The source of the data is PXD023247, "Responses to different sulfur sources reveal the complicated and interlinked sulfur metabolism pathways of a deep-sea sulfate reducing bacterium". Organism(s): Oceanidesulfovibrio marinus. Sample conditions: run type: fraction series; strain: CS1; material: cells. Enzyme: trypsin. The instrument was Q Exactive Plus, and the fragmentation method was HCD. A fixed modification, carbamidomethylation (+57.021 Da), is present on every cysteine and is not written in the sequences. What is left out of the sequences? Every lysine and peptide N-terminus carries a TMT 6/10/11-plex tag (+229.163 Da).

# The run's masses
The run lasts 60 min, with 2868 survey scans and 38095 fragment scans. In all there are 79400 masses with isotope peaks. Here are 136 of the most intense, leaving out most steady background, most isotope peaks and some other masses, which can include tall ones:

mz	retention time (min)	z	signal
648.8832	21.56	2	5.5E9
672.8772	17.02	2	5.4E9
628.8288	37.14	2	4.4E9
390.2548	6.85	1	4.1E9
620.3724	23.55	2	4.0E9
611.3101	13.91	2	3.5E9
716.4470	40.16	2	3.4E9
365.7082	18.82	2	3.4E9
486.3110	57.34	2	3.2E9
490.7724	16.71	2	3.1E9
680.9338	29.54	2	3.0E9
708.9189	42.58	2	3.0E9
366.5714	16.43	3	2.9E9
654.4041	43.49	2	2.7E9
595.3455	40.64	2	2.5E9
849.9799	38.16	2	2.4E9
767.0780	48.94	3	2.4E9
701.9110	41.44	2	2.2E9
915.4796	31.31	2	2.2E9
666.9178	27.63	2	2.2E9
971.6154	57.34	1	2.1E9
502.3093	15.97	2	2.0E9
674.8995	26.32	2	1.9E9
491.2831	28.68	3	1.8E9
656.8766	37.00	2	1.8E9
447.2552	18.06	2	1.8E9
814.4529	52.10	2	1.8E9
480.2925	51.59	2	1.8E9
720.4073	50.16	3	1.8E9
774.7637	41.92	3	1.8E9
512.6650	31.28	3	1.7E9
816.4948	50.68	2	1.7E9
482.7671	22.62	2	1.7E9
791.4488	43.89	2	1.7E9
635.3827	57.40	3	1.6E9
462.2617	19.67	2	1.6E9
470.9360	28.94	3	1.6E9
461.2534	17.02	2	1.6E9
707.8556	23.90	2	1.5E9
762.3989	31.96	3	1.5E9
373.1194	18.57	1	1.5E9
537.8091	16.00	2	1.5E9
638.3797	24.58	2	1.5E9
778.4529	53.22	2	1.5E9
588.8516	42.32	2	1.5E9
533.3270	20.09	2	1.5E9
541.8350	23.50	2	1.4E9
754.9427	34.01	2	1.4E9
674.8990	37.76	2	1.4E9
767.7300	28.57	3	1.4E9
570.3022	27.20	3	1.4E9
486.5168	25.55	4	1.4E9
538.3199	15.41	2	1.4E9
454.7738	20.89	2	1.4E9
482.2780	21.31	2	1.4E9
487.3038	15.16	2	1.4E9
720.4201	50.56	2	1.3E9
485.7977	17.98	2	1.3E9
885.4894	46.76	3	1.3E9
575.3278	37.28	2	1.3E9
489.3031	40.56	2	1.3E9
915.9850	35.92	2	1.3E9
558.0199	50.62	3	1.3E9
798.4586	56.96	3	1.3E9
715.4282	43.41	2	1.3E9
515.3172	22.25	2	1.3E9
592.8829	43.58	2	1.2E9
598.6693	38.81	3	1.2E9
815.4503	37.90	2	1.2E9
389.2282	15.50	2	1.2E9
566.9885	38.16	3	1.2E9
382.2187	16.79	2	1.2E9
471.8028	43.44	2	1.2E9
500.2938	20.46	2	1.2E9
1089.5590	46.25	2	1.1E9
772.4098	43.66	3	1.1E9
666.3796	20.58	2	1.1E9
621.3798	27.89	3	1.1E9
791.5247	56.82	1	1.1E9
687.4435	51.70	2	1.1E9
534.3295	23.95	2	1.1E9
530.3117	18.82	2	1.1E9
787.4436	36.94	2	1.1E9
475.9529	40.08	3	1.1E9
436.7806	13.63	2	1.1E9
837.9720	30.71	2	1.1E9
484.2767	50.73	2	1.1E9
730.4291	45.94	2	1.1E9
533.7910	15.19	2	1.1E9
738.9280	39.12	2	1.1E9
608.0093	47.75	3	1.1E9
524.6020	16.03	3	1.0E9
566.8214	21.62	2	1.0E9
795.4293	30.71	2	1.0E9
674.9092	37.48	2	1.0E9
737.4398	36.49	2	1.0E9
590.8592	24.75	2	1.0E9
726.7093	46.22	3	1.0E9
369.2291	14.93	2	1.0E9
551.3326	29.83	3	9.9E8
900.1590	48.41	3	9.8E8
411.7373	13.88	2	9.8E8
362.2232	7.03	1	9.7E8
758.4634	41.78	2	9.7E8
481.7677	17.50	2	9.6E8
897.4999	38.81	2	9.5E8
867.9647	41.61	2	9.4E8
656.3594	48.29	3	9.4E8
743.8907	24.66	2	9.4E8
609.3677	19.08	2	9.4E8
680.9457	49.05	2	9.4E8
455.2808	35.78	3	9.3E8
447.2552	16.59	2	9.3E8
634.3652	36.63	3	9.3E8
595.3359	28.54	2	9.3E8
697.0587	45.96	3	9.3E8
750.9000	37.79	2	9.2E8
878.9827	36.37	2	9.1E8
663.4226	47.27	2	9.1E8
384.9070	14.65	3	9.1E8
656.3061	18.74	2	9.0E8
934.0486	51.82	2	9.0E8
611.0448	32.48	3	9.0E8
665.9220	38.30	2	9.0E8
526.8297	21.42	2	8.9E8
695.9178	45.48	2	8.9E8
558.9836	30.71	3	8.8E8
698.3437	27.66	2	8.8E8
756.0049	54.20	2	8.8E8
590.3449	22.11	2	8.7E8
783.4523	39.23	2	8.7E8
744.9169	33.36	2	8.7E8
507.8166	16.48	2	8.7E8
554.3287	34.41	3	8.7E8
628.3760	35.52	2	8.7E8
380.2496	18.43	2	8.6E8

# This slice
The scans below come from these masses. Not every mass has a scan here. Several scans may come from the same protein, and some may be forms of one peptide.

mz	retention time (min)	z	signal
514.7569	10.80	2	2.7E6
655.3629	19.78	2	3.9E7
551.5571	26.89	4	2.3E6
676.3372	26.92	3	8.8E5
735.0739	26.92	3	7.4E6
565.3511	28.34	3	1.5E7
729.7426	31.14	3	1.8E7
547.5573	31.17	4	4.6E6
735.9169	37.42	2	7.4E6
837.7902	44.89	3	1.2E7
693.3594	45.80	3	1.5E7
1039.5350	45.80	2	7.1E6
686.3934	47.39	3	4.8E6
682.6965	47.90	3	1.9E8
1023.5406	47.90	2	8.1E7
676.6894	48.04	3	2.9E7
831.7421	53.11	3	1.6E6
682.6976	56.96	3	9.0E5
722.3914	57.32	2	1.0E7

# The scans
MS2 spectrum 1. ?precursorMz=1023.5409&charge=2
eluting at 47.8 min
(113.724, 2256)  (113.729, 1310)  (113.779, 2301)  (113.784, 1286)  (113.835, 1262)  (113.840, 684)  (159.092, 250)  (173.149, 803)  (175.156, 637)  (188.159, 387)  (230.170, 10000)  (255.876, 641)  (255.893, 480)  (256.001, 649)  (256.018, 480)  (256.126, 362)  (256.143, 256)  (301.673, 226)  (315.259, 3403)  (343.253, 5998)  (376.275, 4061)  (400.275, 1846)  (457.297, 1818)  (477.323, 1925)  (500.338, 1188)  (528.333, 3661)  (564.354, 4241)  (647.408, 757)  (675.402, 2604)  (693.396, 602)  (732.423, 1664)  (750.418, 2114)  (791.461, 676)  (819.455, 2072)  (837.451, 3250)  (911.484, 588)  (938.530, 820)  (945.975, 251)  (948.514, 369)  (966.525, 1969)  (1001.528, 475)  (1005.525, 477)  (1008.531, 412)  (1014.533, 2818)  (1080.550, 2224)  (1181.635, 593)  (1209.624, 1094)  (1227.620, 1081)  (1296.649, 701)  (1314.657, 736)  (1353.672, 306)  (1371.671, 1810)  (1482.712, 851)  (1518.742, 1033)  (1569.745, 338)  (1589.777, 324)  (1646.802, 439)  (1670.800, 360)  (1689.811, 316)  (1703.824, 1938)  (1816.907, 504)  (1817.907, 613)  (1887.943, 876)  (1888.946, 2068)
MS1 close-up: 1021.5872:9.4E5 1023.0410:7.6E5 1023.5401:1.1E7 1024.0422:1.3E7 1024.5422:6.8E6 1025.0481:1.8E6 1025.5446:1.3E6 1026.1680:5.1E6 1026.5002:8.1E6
Fragment annotation:
376.275,y(1)+ +K
477.323,y(2)+ +T
564.354,y(3)+ +S
693.396,y(4)+ +E
750.418,y(5)+ +G
837.451,y(6)+ +S
1080.550,y(8)+ +GW
1227.620,y(9)+ +F
1314.657,y(10)+ +S
1371.671,y(11)+ +G
1518.742,y(12)+ +F
1589.777,y(13)+ +A
1646.802,y(14)+ +G
1703.824,y(15)+ +G
343.253,b(1)+ +I
400.275,b(2)+ +G
457.297,b(3)+ +G
528.333,b(4)+ +A
675.402,b(5)+ +F
732.423,b(6)+ +G
819.455,b(7)+ +S
966.525,b(8)+ +F
1209.624,b(10)+ +GW
1296.649,b(11)+ +S
1353.672,b(12)+ +G
1482.712,b(13)+ +E
1569.745,b(14)+ +S
1670.800,b(15)+ +T
948.514,b(8)-H2O+
1005.525,b(9)-H2O+
315.259,a(1)+
500.338,a(4)+
647.408,a(5)+
791.461,a(7)+
938.530,a(8)+
1181.635,a(10)+
1014.533,p-H2O++
159.092,imm. W
230.170,intact tag
Peptide call: IGGAFGSFGWSGESTK
Estimated probability: 99%

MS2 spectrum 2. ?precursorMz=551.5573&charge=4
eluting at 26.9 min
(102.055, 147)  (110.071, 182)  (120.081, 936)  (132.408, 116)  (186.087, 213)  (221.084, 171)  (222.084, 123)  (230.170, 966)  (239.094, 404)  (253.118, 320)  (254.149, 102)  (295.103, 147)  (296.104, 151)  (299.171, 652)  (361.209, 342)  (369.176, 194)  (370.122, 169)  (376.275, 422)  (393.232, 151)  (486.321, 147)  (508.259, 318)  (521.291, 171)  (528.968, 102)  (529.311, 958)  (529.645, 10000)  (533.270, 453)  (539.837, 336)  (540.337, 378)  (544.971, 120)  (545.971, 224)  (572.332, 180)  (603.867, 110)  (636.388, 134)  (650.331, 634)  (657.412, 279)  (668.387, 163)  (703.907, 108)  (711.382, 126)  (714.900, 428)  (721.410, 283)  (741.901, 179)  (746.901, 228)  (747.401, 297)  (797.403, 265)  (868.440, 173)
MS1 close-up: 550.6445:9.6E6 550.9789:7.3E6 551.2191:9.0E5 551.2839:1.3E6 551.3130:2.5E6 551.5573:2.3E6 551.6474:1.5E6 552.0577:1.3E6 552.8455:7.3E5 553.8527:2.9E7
Fragment annotation:
376.275,y(1)+ +K
721.410,y(4)+ +PTM(ox)
361.209,y(4)++
539.837,y(5)++ +K
603.867,y(6)++ +Q
668.387,y(7)++ +E
703.907,y(8)++ +A
393.232,b(1)+ +Y
521.291,b(2)+ +Q
650.331,b(3)+ +E
797.403,b(4)+ +F
868.440,b(5)+ +A
741.901,b(8)++ +EQK
657.412,y(4)-CH4SO+
636.388,y(7)-CH4SO++
102.055,imm. E
120.081,imm. F
230.170,intact tag
540.337,y(5)++ isotope
Peptide call: YQEFAEQKPTM(ox)K
Estimated probability: 99%

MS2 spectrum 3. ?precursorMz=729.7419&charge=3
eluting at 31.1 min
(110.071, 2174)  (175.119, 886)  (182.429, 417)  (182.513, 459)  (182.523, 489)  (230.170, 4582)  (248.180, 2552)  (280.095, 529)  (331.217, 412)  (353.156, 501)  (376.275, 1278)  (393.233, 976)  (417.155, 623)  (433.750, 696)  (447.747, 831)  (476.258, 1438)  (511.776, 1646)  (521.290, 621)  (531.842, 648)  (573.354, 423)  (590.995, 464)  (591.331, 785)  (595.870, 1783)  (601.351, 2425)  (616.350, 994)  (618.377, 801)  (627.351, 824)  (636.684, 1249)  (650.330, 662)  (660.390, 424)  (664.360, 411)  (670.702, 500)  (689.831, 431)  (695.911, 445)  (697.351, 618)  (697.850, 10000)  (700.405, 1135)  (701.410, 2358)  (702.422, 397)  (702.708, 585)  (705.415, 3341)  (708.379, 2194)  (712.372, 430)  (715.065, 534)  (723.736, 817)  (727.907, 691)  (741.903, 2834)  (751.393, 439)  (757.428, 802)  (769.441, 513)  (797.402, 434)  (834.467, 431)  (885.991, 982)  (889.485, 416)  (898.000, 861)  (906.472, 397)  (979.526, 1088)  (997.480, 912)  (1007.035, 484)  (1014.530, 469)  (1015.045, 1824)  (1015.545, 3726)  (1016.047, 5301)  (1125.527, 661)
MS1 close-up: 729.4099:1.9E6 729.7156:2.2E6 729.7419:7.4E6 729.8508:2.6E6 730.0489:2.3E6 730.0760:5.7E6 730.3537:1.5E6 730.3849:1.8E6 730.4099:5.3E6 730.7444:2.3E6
Against scan 2, the neutral mass is about 16.00 Da lighter. The peaks in common include that scan's b(1)+, b(2)+, b(3)+, b(4)+, b(8)++ and y(1)+. Shifted by that mass, divided by the ion's charge: scan 2's y(4)+ to 705.415, y(5)++ to 531.842, y(6)++ to 595.870, y(7)++ to 660.390, y(8)++ to 695.911.
Fragment annotation:
376.275,y(1)+ +K
705.415,y(4)+ +PTM
531.842,y(5)++ +K
595.870,y(6)++ +Q
660.390,y(7)++ +E
695.911,y(8)++ +A
769.441,y(9)++ +F
898.000,y(11)++ +QE
393.233,b(1)+ +Y
521.290,b(2)+ +Q
650.330,b(3)+ +E
797.402,b(4)+ +F
997.480,b(6)+ +AE
741.903,b(8)++ +QK
906.472,b(11)++ +PTM
591.331,y(3)-NH3+
889.485,y(11)-NH3++
723.736,p-H2O+++
230.170,intact tag
Peptide call: YQEFAEQKPTMK
Estimated probability: 99%

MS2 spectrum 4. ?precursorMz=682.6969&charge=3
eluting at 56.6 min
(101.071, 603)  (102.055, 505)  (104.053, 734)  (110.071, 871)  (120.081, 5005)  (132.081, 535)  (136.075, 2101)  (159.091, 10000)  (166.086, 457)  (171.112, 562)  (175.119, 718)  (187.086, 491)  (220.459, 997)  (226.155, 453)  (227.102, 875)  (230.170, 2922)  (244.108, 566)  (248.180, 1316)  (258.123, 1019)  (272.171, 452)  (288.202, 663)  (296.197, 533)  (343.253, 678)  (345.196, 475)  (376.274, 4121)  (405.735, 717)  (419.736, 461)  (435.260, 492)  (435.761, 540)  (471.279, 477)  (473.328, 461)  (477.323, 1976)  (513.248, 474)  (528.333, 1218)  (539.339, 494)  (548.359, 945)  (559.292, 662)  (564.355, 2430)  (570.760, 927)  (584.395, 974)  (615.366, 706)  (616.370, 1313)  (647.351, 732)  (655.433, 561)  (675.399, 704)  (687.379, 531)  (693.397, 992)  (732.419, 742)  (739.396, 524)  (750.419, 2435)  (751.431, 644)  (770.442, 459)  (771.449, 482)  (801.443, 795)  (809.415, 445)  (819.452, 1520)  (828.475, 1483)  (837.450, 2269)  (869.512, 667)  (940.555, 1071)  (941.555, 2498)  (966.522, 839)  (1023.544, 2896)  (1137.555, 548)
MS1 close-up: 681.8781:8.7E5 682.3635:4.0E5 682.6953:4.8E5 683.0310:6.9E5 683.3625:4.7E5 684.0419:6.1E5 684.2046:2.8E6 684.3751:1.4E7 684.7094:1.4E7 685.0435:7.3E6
The same neutral mass as scan 1, at another charge, but 9 min later. The peaks in common include that scan's b(7)+, b(8)+, y(1)+, y(2)+, y(3)+, y(4)+, y(5)+ and y(6)+.
Fragment annotation:
376.274,y(1)+ +K
477.323,y(2)+ +T
564.355,y(3)+ +S
693.397,y(4)+ +E
750.419,y(5)+ +G
837.450,y(6)+ +S
343.253,b(1)+ +I
528.333,b(4)+ +GGA
675.399,b(5)+ +F
732.419,b(6)+ +G
819.452,b(7)+ +S
966.522,b(8)+ +F
1023.544,b(9)+ +G
801.443,b(7)-H2O+
244.108,internal GW
102.055,imm. E
120.081,imm. F
159.091,imm. W
230.170,intact tag
Peptide call: IGGAFGSFGWSGESTK
Estimated probability: 99%

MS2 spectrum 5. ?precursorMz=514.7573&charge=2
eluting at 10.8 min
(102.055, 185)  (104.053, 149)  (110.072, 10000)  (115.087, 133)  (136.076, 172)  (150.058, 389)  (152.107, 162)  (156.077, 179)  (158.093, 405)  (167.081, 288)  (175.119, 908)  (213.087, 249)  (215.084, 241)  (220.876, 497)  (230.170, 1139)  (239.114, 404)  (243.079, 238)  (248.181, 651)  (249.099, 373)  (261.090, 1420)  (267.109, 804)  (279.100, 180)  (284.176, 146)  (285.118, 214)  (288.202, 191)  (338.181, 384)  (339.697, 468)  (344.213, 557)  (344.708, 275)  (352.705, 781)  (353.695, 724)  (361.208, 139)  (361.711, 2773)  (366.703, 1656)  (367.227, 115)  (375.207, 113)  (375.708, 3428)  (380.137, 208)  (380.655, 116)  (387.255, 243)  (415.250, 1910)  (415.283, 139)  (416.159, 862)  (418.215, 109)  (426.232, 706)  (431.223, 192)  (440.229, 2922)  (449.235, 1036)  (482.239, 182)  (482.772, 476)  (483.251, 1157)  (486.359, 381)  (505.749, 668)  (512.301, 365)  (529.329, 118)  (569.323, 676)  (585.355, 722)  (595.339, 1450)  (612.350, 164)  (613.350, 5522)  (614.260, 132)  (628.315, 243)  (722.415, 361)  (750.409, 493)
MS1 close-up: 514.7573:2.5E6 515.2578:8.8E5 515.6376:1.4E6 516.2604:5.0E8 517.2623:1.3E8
Fragment annotation:
150.058,y(1)+ +M
279.100,y(2)+ +E
416.159,y(3)+ +H
614.260,y(5)+ +PT
344.213,b(1)+ +N
415.250,b(2)+ +A
512.301,b(3)+ +P
613.350,b(4)+ +T
750.409,b(5)+ +H
375.708,b(5)++
440.229,b(6)++ +E
261.090,y(2)-H2O+
595.339,b(4)-H2O+
366.703,b(5)-H2O++
431.223,b(6)-H2O++
387.255,a(2)+
585.355,a(4)+
722.415,a(5)+
505.749,p-H2O++
239.114,internal TH
249.099,internal HE-H2O
267.109,internal HE
102.055,imm. E
104.053,imm. M
110.072,imm. H
230.170,intact tag
Peptide call: NAPTHEM
Estimated probability: 98%

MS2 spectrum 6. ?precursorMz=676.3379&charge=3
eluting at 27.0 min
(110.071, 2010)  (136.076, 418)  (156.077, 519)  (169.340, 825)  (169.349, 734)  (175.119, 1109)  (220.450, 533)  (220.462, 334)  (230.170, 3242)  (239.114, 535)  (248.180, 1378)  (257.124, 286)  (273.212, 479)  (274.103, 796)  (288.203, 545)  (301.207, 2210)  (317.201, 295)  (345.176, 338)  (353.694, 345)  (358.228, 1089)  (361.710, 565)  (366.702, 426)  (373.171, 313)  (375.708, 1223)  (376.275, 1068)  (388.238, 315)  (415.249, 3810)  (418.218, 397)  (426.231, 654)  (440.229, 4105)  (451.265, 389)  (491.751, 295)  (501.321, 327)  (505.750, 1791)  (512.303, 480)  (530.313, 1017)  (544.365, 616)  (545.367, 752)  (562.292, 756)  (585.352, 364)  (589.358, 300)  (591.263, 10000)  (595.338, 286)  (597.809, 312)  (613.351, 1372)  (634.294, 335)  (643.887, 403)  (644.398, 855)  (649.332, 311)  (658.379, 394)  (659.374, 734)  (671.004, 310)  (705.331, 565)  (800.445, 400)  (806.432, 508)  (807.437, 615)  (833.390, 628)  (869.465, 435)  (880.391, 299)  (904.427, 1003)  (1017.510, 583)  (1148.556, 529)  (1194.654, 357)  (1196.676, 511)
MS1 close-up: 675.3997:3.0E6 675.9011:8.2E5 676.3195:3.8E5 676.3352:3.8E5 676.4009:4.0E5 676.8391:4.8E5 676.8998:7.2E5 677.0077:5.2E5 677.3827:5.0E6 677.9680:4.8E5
Relative to scan 5, this peptide measures about 998.49 Da heavier. Recurring here: scan 5's b(2)+, b(3)+, b(4)+, b(5)++ and b(6)++. Moved by the same mass: that scan's y(1)+ to 1148.556 (y(10)+ here).
Fragment annotation:
175.119,y(1)+ +R
418.218,y(3)+ +WG
634.294,y(5)+ +SE
705.331,y(6)+ +A
833.390,y(7)+ +Q
904.427,y(8)+ +A
1017.510,y(9)+ +L
1148.556,y(10)+ +M
415.249,b(2)+ +NA
512.303,b(3)+ +P
613.351,b(4)+ +T
375.708,b(5)++ +H
440.229,b(6)++ +E
505.750,b(7)++ +M
562.292,b(8)++ +L
597.809,b(9)++ +A
595.338,b(4)-H2O+
366.702,b(5)-H2O++
585.352,a(4)+
110.071,imm. H
230.170,intact tag
Peptide call: NAPTHEMLAQASEWGR
Estimated probability: 98%

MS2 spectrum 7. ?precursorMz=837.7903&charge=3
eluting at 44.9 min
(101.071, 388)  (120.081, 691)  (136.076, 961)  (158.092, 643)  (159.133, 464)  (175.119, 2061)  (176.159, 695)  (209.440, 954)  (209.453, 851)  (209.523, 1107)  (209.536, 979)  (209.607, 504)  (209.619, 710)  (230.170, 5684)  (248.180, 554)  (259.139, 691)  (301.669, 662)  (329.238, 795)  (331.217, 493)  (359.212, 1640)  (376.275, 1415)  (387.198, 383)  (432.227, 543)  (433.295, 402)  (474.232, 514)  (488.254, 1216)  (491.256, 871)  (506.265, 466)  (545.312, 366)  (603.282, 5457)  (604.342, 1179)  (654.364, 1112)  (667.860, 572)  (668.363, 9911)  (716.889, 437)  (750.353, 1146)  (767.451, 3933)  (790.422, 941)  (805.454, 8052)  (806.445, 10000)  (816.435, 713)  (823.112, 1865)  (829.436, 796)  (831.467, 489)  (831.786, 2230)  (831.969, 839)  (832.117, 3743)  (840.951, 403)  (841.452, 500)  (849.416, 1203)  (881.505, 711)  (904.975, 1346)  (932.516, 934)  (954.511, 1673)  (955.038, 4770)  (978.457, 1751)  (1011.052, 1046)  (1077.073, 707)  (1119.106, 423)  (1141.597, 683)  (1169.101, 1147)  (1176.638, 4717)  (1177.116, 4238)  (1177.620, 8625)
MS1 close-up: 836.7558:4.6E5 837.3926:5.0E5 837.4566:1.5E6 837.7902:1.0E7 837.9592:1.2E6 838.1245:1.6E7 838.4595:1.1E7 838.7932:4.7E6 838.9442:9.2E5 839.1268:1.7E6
Fragment annotation:
175.119,y(1)+ +R
491.256,y(4)+ +SQT
604.342,y(5)+ +L
831.467,y(7)+ +QV
932.516,y(8)+ +T
1176.638,y(10)+ +PF
767.451,y(11)++ +K
831.969,y(12)++ +E
881.505,y(13)++ +V
955.038,y(14)++ +F
1077.073,y(16)++ +ED
359.212,b(1)+ +E
488.254,b(2)+ +E
603.282,b(3)+ +D
750.353,b(4)+ +F
849.416,b(5)+ +V
978.457,b(6)+ +E
668.363,b(7)++ +K
716.889,b(8)++ +P
790.422,b(9)++ +F
840.951,b(10)++ +T
904.975,b(11)++ +Q
954.511,b(12)++ +V
1011.052,b(13)++ +L
158.092,y(1)-NH3+
259.139,y(2)-NH3+
387.198,y(3)-NH3+
474.232,y(4)-NH3+
331.217,a(1)+
831.786,p-H2O+++
832.117,p-NH3+++
101.071,imm. Q
120.081,imm. F
230.170,intact tag
841.452,b(10)++ isotope
Peptide call: EEDFVEKPFTQVLSQTR
Estimated probability: 99%

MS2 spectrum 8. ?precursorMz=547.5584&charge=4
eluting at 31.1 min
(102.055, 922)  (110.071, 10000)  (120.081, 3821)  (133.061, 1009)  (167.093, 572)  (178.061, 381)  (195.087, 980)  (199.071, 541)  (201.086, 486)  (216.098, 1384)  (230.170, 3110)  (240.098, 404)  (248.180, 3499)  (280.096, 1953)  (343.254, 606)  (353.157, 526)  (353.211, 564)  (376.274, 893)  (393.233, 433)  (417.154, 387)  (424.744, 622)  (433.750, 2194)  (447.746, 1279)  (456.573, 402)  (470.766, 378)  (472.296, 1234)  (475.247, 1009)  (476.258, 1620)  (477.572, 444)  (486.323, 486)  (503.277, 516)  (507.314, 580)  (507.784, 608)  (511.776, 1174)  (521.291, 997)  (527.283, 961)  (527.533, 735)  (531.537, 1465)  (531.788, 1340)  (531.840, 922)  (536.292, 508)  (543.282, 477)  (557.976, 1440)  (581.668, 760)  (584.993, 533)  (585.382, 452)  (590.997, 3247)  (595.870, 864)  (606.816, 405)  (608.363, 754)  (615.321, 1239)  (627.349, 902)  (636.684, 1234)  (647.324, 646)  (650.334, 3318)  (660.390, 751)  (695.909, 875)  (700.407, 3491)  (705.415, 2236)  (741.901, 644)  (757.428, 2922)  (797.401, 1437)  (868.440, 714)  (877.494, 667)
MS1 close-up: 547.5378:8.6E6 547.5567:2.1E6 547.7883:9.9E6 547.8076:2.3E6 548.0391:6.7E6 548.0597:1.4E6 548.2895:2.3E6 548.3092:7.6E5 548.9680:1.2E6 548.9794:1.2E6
The same neutral mass as scan 3, at another charge and at about the same time. The peaks in common include scan 3's b(4)+, b(8)++, y(1)+, y(4)+, y(5)++, y(6)++, y(7)++ and y(8)++.
Fragment annotation:
376.274,y(1)+ +K
507.314,y(2)+ +M
608.363,y(3)+ +T
705.415,y(4)+ +P
353.211,y(4)++
531.840,y(5)++ +K
595.870,y(6)++ +Q
660.390,y(7)++ +E
695.909,y(8)++ +A
393.233,b(1)+ +Y
521.291,b(2)+ +Q
650.334,b(3)+ +E
797.401,b(4)+ +F
868.440,b(5)+ +A
741.901,b(8)++ +EQK
503.277,b(2)-H2O+
102.055,imm. E
120.081,imm. F
230.170,intact tag
Peptide call: YQEFAEQKPTMK
Estimated probability: 99%

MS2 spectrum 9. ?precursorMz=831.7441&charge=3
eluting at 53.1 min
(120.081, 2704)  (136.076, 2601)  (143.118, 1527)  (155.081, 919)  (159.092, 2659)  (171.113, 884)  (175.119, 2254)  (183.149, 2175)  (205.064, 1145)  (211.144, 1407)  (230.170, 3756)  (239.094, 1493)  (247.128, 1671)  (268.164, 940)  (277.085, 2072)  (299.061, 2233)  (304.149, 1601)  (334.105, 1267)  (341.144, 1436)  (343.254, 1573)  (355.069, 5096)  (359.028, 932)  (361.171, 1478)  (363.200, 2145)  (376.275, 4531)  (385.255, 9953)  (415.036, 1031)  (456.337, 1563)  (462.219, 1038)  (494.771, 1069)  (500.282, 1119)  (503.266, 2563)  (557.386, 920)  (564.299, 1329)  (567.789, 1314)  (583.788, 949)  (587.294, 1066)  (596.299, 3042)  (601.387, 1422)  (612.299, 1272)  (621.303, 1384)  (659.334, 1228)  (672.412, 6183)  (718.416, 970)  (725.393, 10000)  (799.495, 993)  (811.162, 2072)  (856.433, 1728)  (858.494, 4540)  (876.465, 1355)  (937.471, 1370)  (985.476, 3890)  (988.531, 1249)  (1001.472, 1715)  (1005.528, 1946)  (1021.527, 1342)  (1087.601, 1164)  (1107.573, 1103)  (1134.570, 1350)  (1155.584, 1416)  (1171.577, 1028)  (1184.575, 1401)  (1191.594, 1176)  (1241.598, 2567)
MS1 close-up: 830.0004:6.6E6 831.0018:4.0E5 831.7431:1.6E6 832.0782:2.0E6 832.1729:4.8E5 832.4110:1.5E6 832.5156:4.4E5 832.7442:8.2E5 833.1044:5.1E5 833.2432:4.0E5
Fragment annotation:
175.119,y(1)+ +R
385.255,y(3)+ +PL
500.282,y(4)+ +D
725.393,y(6)+ +PQ
363.200,y(6)++
856.433,y(7)+ +M
985.476,y(8)+ +E
1155.584,y(10)+ +GI
343.254,b(1)+ +I
456.337,b(2)+ +L
557.386,b(3)+ +T
672.412,b(4)+ +D
858.494,b(5)+ +W
1005.528,b(6)+ +M(ox)
1134.570,b(7)+ +E
1191.594,b(8)+ +G
143.118,internal GI-CO
171.113,internal GI
183.149,internal PL-CO
205.064,internal GM(ox)
211.144,internal PL
277.085,internal M(ox)E
334.105,internal M(ox)EG
341.144,internal PQD
159.092,imm. W
230.170,intact tag
Peptide call: ILTDWM(ox)EGM(ox)GIEMPQDPLR
Estimated probability: 98%

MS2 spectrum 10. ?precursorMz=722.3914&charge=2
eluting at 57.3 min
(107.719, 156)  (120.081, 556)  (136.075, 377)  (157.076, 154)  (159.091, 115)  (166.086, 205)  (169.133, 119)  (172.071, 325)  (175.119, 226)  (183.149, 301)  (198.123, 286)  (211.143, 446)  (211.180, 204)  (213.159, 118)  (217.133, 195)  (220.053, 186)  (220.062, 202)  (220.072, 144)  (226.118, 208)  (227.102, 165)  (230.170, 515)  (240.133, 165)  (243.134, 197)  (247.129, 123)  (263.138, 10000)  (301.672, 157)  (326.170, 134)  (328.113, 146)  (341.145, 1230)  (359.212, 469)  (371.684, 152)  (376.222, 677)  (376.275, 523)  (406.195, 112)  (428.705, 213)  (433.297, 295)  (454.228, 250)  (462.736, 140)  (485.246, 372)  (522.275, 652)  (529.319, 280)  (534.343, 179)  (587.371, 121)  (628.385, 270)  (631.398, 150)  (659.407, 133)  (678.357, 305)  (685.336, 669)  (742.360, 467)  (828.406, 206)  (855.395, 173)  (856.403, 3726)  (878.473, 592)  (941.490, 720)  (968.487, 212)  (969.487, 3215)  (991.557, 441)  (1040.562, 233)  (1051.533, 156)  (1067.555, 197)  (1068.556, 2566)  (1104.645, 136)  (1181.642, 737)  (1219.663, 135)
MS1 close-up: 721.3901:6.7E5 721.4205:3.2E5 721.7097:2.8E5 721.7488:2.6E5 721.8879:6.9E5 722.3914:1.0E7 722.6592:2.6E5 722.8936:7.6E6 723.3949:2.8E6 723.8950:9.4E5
Fragment annotation:
166.086,y(1)+ +F
263.138,y(2)+ +P
376.222,y(3)+ +L
359.212,b(1)+ +E
522.275,b(2)+ +Y
685.336,b(3)+ +Y
742.360,b(4)+ +G
856.403,b(5)+ +N
969.487,b(6)+ +I
1068.556,b(7)+ +V
1181.642,b(8)+ +L
1051.533,b(7)-NH3+
828.406,a(5)+
941.490,a(6)+
1040.562,a(7)+
172.071,internal GN
183.149,internal LP-CO
211.143,internal LP
213.159,internal IV
120.081,imm. F
136.075,imm. Y
230.170,intact tag
Peptide call: EYYGNIVLPF
Estimated probability: 99%

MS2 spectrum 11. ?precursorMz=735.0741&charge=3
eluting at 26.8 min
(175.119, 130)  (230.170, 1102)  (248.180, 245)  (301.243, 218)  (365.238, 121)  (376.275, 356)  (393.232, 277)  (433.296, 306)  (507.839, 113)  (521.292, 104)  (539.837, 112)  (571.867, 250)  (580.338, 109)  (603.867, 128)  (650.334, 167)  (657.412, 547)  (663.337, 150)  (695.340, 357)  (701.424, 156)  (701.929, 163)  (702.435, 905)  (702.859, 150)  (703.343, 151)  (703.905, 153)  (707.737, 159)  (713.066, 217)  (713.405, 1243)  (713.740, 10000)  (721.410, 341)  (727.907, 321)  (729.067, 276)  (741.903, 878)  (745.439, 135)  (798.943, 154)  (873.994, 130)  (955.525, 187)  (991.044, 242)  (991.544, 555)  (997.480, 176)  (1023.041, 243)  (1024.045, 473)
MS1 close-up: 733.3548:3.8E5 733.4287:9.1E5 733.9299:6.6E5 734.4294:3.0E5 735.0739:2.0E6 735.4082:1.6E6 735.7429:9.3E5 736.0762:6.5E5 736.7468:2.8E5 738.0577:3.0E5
The same neutral mass as scan 2, at another charge and at about the same time. The peaks in common include scan 2's b(2)+, b(3)+, b(8)++, y(1)+, y(4)+, y(5)++, y(6)++ and y(8)++.
Fragment annotation:
376.275,y(1)+ +K
721.410,y(4)+ +PTM(ox)
539.837,y(5)++ +K
603.867,y(6)++ +Q
703.905,y(8)++ +AE
393.232,b(1)+ +Y
521.292,b(2)+ +Q
650.334,b(3)+ +E
997.480,b(6)+ +FAE
741.903,b(8)++ +QK
657.412,y(4)-CH4SO+
507.839,y(5)-CH4SO++
571.867,y(6)-CH4SO++
365.238,a(1)+
713.740,p-CH4SO+++
729.067,p-H2O+++
230.170,intact tag
Peptide call: YQEFAEQKPTM(ox)K
Estimated probability: 90%

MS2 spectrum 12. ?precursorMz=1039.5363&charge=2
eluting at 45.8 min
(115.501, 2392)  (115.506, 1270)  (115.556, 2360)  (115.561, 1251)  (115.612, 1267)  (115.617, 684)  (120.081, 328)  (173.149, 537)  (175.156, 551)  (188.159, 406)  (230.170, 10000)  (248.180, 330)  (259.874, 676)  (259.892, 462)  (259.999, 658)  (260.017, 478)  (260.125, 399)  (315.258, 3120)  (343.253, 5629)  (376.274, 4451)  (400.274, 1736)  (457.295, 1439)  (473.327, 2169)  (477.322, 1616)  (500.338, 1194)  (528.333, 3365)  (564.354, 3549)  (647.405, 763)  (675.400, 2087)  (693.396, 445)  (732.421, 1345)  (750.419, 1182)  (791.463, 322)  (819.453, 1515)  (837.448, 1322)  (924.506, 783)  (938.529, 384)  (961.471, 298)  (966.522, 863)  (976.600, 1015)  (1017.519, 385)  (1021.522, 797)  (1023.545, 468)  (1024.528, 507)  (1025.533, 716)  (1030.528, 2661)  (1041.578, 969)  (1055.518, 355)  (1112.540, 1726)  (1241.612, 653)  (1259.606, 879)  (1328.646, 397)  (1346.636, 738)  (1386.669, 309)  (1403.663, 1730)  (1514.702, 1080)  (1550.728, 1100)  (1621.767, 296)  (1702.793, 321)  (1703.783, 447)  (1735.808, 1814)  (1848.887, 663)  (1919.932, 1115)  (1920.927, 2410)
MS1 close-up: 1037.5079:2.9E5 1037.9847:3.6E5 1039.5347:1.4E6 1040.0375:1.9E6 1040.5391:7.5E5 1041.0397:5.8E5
Compared with scan 4, the neutral mass is about 31.99 Da heavier. Shared peaks include that scan's b(8)+, b(9)+, y(1)+, y(2)+, y(3)+, y(4)+, y(5)+ and y(6)+.
Fragment annotation:
376.274,y(1)+ +K
477.322,y(2)+ +T
564.354,y(3)+ +S
693.396,y(4)+ +E
750.419,y(5)+ +G
837.448,y(6)+ +S
1055.518,y(7)+ +W(diox)
1112.540,y(8)+ +G
1259.606,y(9)+ +F
1346.636,y(10)+ +S
1403.663,y(11)+ +G
1550.728,y(12)+ +F
1621.767,y(13)+ +A
1735.808,y(15)+ +GG
343.253,b(1)+ +I
400.274,b(2)+ +G
457.295,b(3)+ +G
528.333,b(4)+ +A
675.400,b(5)+ +F
732.421,b(6)+ +G
819.453,b(7)+ +S
966.522,b(8)+ +F
1023.545,b(9)+ +G
1241.612,b(10)+ +W(diox)
1328.646,b(11)+ +S
1514.702,b(13)+ +GE
1702.793,b(15)+ +ST
315.258,a(1)+
500.338,a(4)+
647.405,a(5)+
791.463,a(7)+
938.529,a(8)+
1030.528,p-H2O++
120.081,imm. F
230.170,intact tag
1703.783,b(15)+ isotope
Peptide call: IGGAFGSFGW(diox)SGESTK
Estimated probability: 90%

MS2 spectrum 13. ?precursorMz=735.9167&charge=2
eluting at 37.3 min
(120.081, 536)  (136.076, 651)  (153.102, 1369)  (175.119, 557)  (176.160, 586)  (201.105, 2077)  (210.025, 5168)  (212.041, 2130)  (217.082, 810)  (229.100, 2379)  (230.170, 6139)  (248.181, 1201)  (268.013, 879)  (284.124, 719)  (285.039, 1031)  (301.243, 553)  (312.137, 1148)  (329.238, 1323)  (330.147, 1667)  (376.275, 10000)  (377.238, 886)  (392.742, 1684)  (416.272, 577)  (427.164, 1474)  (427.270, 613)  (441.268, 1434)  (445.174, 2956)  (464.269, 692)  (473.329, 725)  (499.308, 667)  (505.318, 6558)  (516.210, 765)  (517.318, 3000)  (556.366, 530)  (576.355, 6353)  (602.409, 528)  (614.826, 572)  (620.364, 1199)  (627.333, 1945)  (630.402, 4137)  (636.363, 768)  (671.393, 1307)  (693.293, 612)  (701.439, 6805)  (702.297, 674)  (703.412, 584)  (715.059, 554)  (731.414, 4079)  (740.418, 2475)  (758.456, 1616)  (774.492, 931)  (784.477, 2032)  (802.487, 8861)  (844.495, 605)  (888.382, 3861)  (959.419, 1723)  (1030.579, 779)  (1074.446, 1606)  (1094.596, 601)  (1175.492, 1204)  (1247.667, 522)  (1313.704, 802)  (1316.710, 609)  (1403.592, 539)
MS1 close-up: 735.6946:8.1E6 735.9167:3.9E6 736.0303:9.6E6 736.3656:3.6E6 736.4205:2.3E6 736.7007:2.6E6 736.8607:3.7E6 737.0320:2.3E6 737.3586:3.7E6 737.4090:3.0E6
Fragment annotation:
376.275,y(1)+ +K
505.318,y(2)+ +E
731.414,y(4)+ +PE
844.495,y(5)+ +I
1094.596,y(7)+ +SY
377.238,b(1)+ +F
464.269,b(2)+ +S
627.333,b(3)+ +Y
740.418,b(4)+ +I
120.081,imm. F
136.076,imm. Y
230.170,intact tag
Peptide call: FSYIPEEK
Estimated probability: 98%

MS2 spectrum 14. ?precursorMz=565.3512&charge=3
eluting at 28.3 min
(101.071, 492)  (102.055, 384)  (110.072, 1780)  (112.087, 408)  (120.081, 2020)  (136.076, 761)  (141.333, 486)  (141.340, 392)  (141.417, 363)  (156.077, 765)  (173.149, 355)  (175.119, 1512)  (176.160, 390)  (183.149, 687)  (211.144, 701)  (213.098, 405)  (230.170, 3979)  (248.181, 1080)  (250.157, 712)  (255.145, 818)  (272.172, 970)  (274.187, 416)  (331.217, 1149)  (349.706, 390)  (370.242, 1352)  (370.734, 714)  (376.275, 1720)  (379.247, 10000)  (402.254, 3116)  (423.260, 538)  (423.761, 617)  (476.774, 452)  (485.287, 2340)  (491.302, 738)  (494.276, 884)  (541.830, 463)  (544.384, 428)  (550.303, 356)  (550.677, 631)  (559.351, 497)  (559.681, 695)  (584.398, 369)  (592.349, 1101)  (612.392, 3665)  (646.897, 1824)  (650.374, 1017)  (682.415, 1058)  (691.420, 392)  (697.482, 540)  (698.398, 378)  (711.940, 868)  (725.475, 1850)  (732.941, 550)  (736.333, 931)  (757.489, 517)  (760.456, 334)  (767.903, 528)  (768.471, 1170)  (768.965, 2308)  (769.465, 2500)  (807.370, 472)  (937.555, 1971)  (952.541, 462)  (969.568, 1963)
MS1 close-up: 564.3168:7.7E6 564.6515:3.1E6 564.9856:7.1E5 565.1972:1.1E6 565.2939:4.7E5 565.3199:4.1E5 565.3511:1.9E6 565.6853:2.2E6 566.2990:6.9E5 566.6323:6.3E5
Fragment annotation:
175.119,y(1)+ +R
272.172,y(2)+ +P
757.489,y(4)+ +QK
379.247,y(4)++
969.568,y(6)+ +PD
485.287,y(6)++
541.830,y(7)++ +L
646.897,y(9)++ +PL
682.415,y(10)++ +A
331.217,b(1)+ +T
402.254,b(2)+ +A
612.392,b(4)+ +PL
725.475,b(5)+ +L
937.555,b(7)+ +PD
711.940,b(9)++ +QK
255.145,y(2)-NH3+
370.734,y(4)-NH3++
952.541,y(6)-NH3+
476.774,y(6)-NH3++
584.398,a(4)+
697.482,a(5)+
559.351,p-H2O+++
183.149,internal PL-CO
211.144,internal PL
698.398,internal PDQK
101.071,imm. Q
112.087,imm. R-NH3
230.170,intact tag
559.681,p-H2O+++ isotope
Peptide call: TAPLLPDQKPR
Estimated probability: 99%

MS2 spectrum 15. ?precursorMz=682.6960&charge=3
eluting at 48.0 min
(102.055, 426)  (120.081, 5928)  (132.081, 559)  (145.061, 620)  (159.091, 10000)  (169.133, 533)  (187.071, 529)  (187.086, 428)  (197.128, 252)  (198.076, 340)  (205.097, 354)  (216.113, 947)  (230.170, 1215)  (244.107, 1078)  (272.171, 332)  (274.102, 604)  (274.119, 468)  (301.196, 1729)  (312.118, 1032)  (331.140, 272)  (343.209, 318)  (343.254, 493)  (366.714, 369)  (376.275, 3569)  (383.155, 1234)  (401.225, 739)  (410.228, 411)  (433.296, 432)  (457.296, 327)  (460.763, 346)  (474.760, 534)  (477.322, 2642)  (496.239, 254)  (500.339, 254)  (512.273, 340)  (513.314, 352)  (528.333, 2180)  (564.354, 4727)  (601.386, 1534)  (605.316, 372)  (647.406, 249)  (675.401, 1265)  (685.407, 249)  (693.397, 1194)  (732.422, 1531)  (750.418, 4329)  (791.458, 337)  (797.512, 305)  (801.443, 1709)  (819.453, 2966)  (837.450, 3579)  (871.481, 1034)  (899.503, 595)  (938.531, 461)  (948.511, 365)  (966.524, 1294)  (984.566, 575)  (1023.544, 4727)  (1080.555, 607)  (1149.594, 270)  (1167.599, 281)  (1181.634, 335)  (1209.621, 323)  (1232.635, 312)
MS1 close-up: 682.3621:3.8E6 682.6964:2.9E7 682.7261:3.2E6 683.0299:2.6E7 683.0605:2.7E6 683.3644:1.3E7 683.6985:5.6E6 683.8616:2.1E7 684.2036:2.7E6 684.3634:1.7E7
Same neutral mass as scan 1, in a different charge state and at about the same time. The peaks in common include that scan's b(10)+, y(1)+, y(2)+, y(3)+, y(4)+, y(5)+, y(6)+ and y(8)+.
Fragment annotation:
376.275,y(1)+ +K
477.322,y(2)+ +T
564.354,y(3)+ +S
693.397,y(4)+ +E
750.418,y(5)+ +G
837.450,y(6)+ +S
512.273,y(7)++ +W
1080.555,y(8)+ +G
343.254,b(1)+ +I
457.296,b(3)+ +GG
528.333,b(4)+ +A
675.401,b(5)+ +F
732.422,b(6)+ +G
819.453,b(7)+ +S
966.524,b(8)+ +F
1023.544,b(9)+ +G
1209.621,b(10)+ +W
801.443,b(7)-H2O+
948.511,b(8)-H2O+
500.339,a(4)+
647.406,a(5)+
791.458,a(7)+
938.531,a(8)+
1181.634,a(10)+
145.061,internal GS
187.071,internal GE
205.097,internal FG
216.113,internal GW-CO
244.107,internal GW
274.102,internal SGE
274.119,internal WS
331.140,internal GWS
102.055,imm. E
120.081,imm. F
159.091,imm. W
230.170,intact tag
Peptide call: IGGAFGSFGWSGESTK
Estimated probability: 99%

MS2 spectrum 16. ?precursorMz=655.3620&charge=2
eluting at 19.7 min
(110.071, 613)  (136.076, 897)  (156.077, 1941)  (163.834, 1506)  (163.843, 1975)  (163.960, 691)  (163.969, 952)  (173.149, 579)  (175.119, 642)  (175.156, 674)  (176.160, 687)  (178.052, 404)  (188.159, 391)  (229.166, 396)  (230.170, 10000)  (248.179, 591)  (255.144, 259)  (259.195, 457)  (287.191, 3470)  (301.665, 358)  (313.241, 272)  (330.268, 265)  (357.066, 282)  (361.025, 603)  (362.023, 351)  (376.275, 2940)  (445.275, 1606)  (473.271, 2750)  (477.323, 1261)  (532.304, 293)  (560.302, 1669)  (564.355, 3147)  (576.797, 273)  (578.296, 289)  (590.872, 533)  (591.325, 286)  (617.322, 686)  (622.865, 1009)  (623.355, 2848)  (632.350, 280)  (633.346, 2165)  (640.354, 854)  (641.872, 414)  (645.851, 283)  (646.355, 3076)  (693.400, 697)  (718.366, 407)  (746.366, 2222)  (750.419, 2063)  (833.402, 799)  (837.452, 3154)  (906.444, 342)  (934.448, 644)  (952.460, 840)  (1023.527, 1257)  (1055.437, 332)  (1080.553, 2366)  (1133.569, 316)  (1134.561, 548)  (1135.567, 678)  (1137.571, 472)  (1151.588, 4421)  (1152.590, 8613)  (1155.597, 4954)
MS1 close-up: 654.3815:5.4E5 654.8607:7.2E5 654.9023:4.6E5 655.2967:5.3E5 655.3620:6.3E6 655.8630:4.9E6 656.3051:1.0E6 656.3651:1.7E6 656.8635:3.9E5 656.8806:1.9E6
Compared with scan 15, the neutral mass is about 736.36 Da lighter. Recurring here: that scan's y(1)+, y(2)+, y(3)+, y(4)+, y(5)+ and y(6)+. Shifted by that mass: that scan's b(9)+ to 287.191 (b(1)+ here), b(10)+ to 473.271 (b(2)+ here).
Fragment annotation:
376.275,y(1)+ +K
477.323,y(2)+ +T
564.355,y(3)+ +S
693.400,y(4)+ +E
750.419,y(5)+ +G
837.452,y(6)+ +S
1023.527,y(7)+ +W
287.191,b(1)+ +G
473.271,b(2)+ +W
560.302,b(3)+ +S
617.322,b(4)+ +G
746.366,b(5)+ +E
833.402,b(6)+ +S
934.448,b(7)+ +T
259.195,a(1)+
445.275,a(2)+
532.304,a(3)+
718.366,a(5)+
646.355,p-H2O++
230.170,intact tag
Peptide call: GWSGESTK
Estimated probability: 99%

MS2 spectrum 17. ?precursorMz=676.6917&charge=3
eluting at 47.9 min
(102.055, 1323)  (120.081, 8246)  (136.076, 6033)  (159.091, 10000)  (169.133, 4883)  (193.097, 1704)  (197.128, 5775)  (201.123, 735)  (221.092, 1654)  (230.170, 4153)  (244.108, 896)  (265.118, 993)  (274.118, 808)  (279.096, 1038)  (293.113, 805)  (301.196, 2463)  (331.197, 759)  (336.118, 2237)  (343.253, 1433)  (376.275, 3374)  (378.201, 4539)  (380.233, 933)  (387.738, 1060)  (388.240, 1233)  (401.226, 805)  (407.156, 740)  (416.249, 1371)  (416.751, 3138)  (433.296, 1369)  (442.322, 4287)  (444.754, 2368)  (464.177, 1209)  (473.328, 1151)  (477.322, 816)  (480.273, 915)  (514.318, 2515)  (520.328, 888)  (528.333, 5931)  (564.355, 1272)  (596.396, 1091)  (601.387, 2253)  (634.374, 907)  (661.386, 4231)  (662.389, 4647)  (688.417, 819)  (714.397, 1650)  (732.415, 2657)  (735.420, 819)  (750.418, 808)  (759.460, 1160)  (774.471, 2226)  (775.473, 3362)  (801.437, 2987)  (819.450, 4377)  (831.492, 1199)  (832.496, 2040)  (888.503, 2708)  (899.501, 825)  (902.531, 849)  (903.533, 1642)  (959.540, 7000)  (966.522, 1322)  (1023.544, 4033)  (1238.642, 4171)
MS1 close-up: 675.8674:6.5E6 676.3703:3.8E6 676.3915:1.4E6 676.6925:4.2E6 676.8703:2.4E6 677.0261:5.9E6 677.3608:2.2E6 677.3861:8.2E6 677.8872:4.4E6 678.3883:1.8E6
Compared with scan 15, this peptide measures about 18.01 Da lighter. Recurring here: that scan's b(6)+, b(7)+, b(8)+, b(9)+, y(1)+, y(2)+, y(3)+ and y(5)+.
Fragment annotation:
376.275,y(1)+ +K
477.322,y(2)+ +T
564.355,y(3)+ +S
750.418,y(5)+ +GE
343.253,b(1)+ +I
528.333,b(4)+ +GGA
732.415,b(6)+ +FG
819.450,b(7)+ +S
966.522,b(8)+ +F
1023.544,b(9)+ +G
801.437,b(7)-H2O+
102.055,imm. E
120.081,imm. F
159.091,imm. W
230.170,intact tag
Peptide call: IGGAFGSFGWS(-h2o)GESTK
Estimated probability: 70%
Close rivals: IGGAFGSFGWSGE(-h2o)STK (10%)
The peaks do not settle the modification site.

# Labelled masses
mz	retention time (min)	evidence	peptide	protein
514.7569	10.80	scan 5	NAPTHEM	FprA family A-type flavoprotein (A0A6P1ZEH7)
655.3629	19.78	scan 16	GWSGESTK	FprA family A-type flavoprotein (A0A6P1ZEH7)
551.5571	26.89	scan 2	YQEFAEQKPTM(ox)K	FprA family A-type flavoprotein (A0A6P1ZEH7)
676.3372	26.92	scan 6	NAPTHEMLAQASEWGR	FprA family A-type flavoprotein (A0A6P1ZEH7)
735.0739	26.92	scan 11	YQEFAEQKPTM(ox)K	FprA family A-type flavoprotein (A0A6P1ZEH7)
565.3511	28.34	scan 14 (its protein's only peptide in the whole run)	TAPLLPDQKPR	tgt (rests on one peptide)
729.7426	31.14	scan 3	YQEFAEQKPTMK	FprA family A-type flavoprotein (A0A6P1ZEH7)
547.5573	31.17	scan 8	YQEFAEQKPTMK	FprA family A-type flavoprotein (A0A6P1ZEH7)
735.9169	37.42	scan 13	FSYIPEEK	FprA family A-type flavoprotein (A0A6P1ZEH7)
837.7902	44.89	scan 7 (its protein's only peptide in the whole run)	EEDFVEKPFTQVLSQTR	Radical SAM protein (A0ABX6NNY3) (rests on one peptide)
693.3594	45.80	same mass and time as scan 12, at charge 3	IGGAFGSFGW(diox)SGESTK	FprA family A-type flavoprotein (A0A6P1ZEH7)
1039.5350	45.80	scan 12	IGGAFGSFGW(diox)SGESTK	FprA family A-type flavoprotein (A0A6P1ZEH7)
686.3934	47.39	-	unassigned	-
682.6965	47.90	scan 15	IGGAFGSFGWSGESTK	FprA family A-type flavoprotein (A0A6P1ZEH7)
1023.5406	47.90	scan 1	IGGAFGSFGWSGESTK	FprA family A-type flavoprotein (A0A6P1ZEH7)
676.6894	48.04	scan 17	IGGAFGSFGWS(-h2o)GESTK (uncertain)	FprA family A-type flavoprotein (A0A6P1ZEH7), if the peptide is right
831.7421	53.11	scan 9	ILTDWM(ox)EGM(ox)GIEMPQDPLR	FprA family A-type flavoprotein (A0A6P1ZEH7)
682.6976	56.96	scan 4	IGGAFGSFGWSGESTK	FprA family A-type flavoprotein (A0A6P1ZEH7)
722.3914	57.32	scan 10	EYYGNIVLPF	FprA family A-type flavoprotein (A0A6P1ZEH7)

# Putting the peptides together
- Scans 1, 2, 3, 4, 5, 6, 8, 9, 10, 11, 12, 13, 15 and 16: 8 peptides of FprA family A-type flavoprotein (DQK91_13865, A0A6P1ZEH7). These scans cover residues 154-161, 194-203, 244-255, 339-373 and 376-391 of its 403 residues. Scan 17 may belong here too.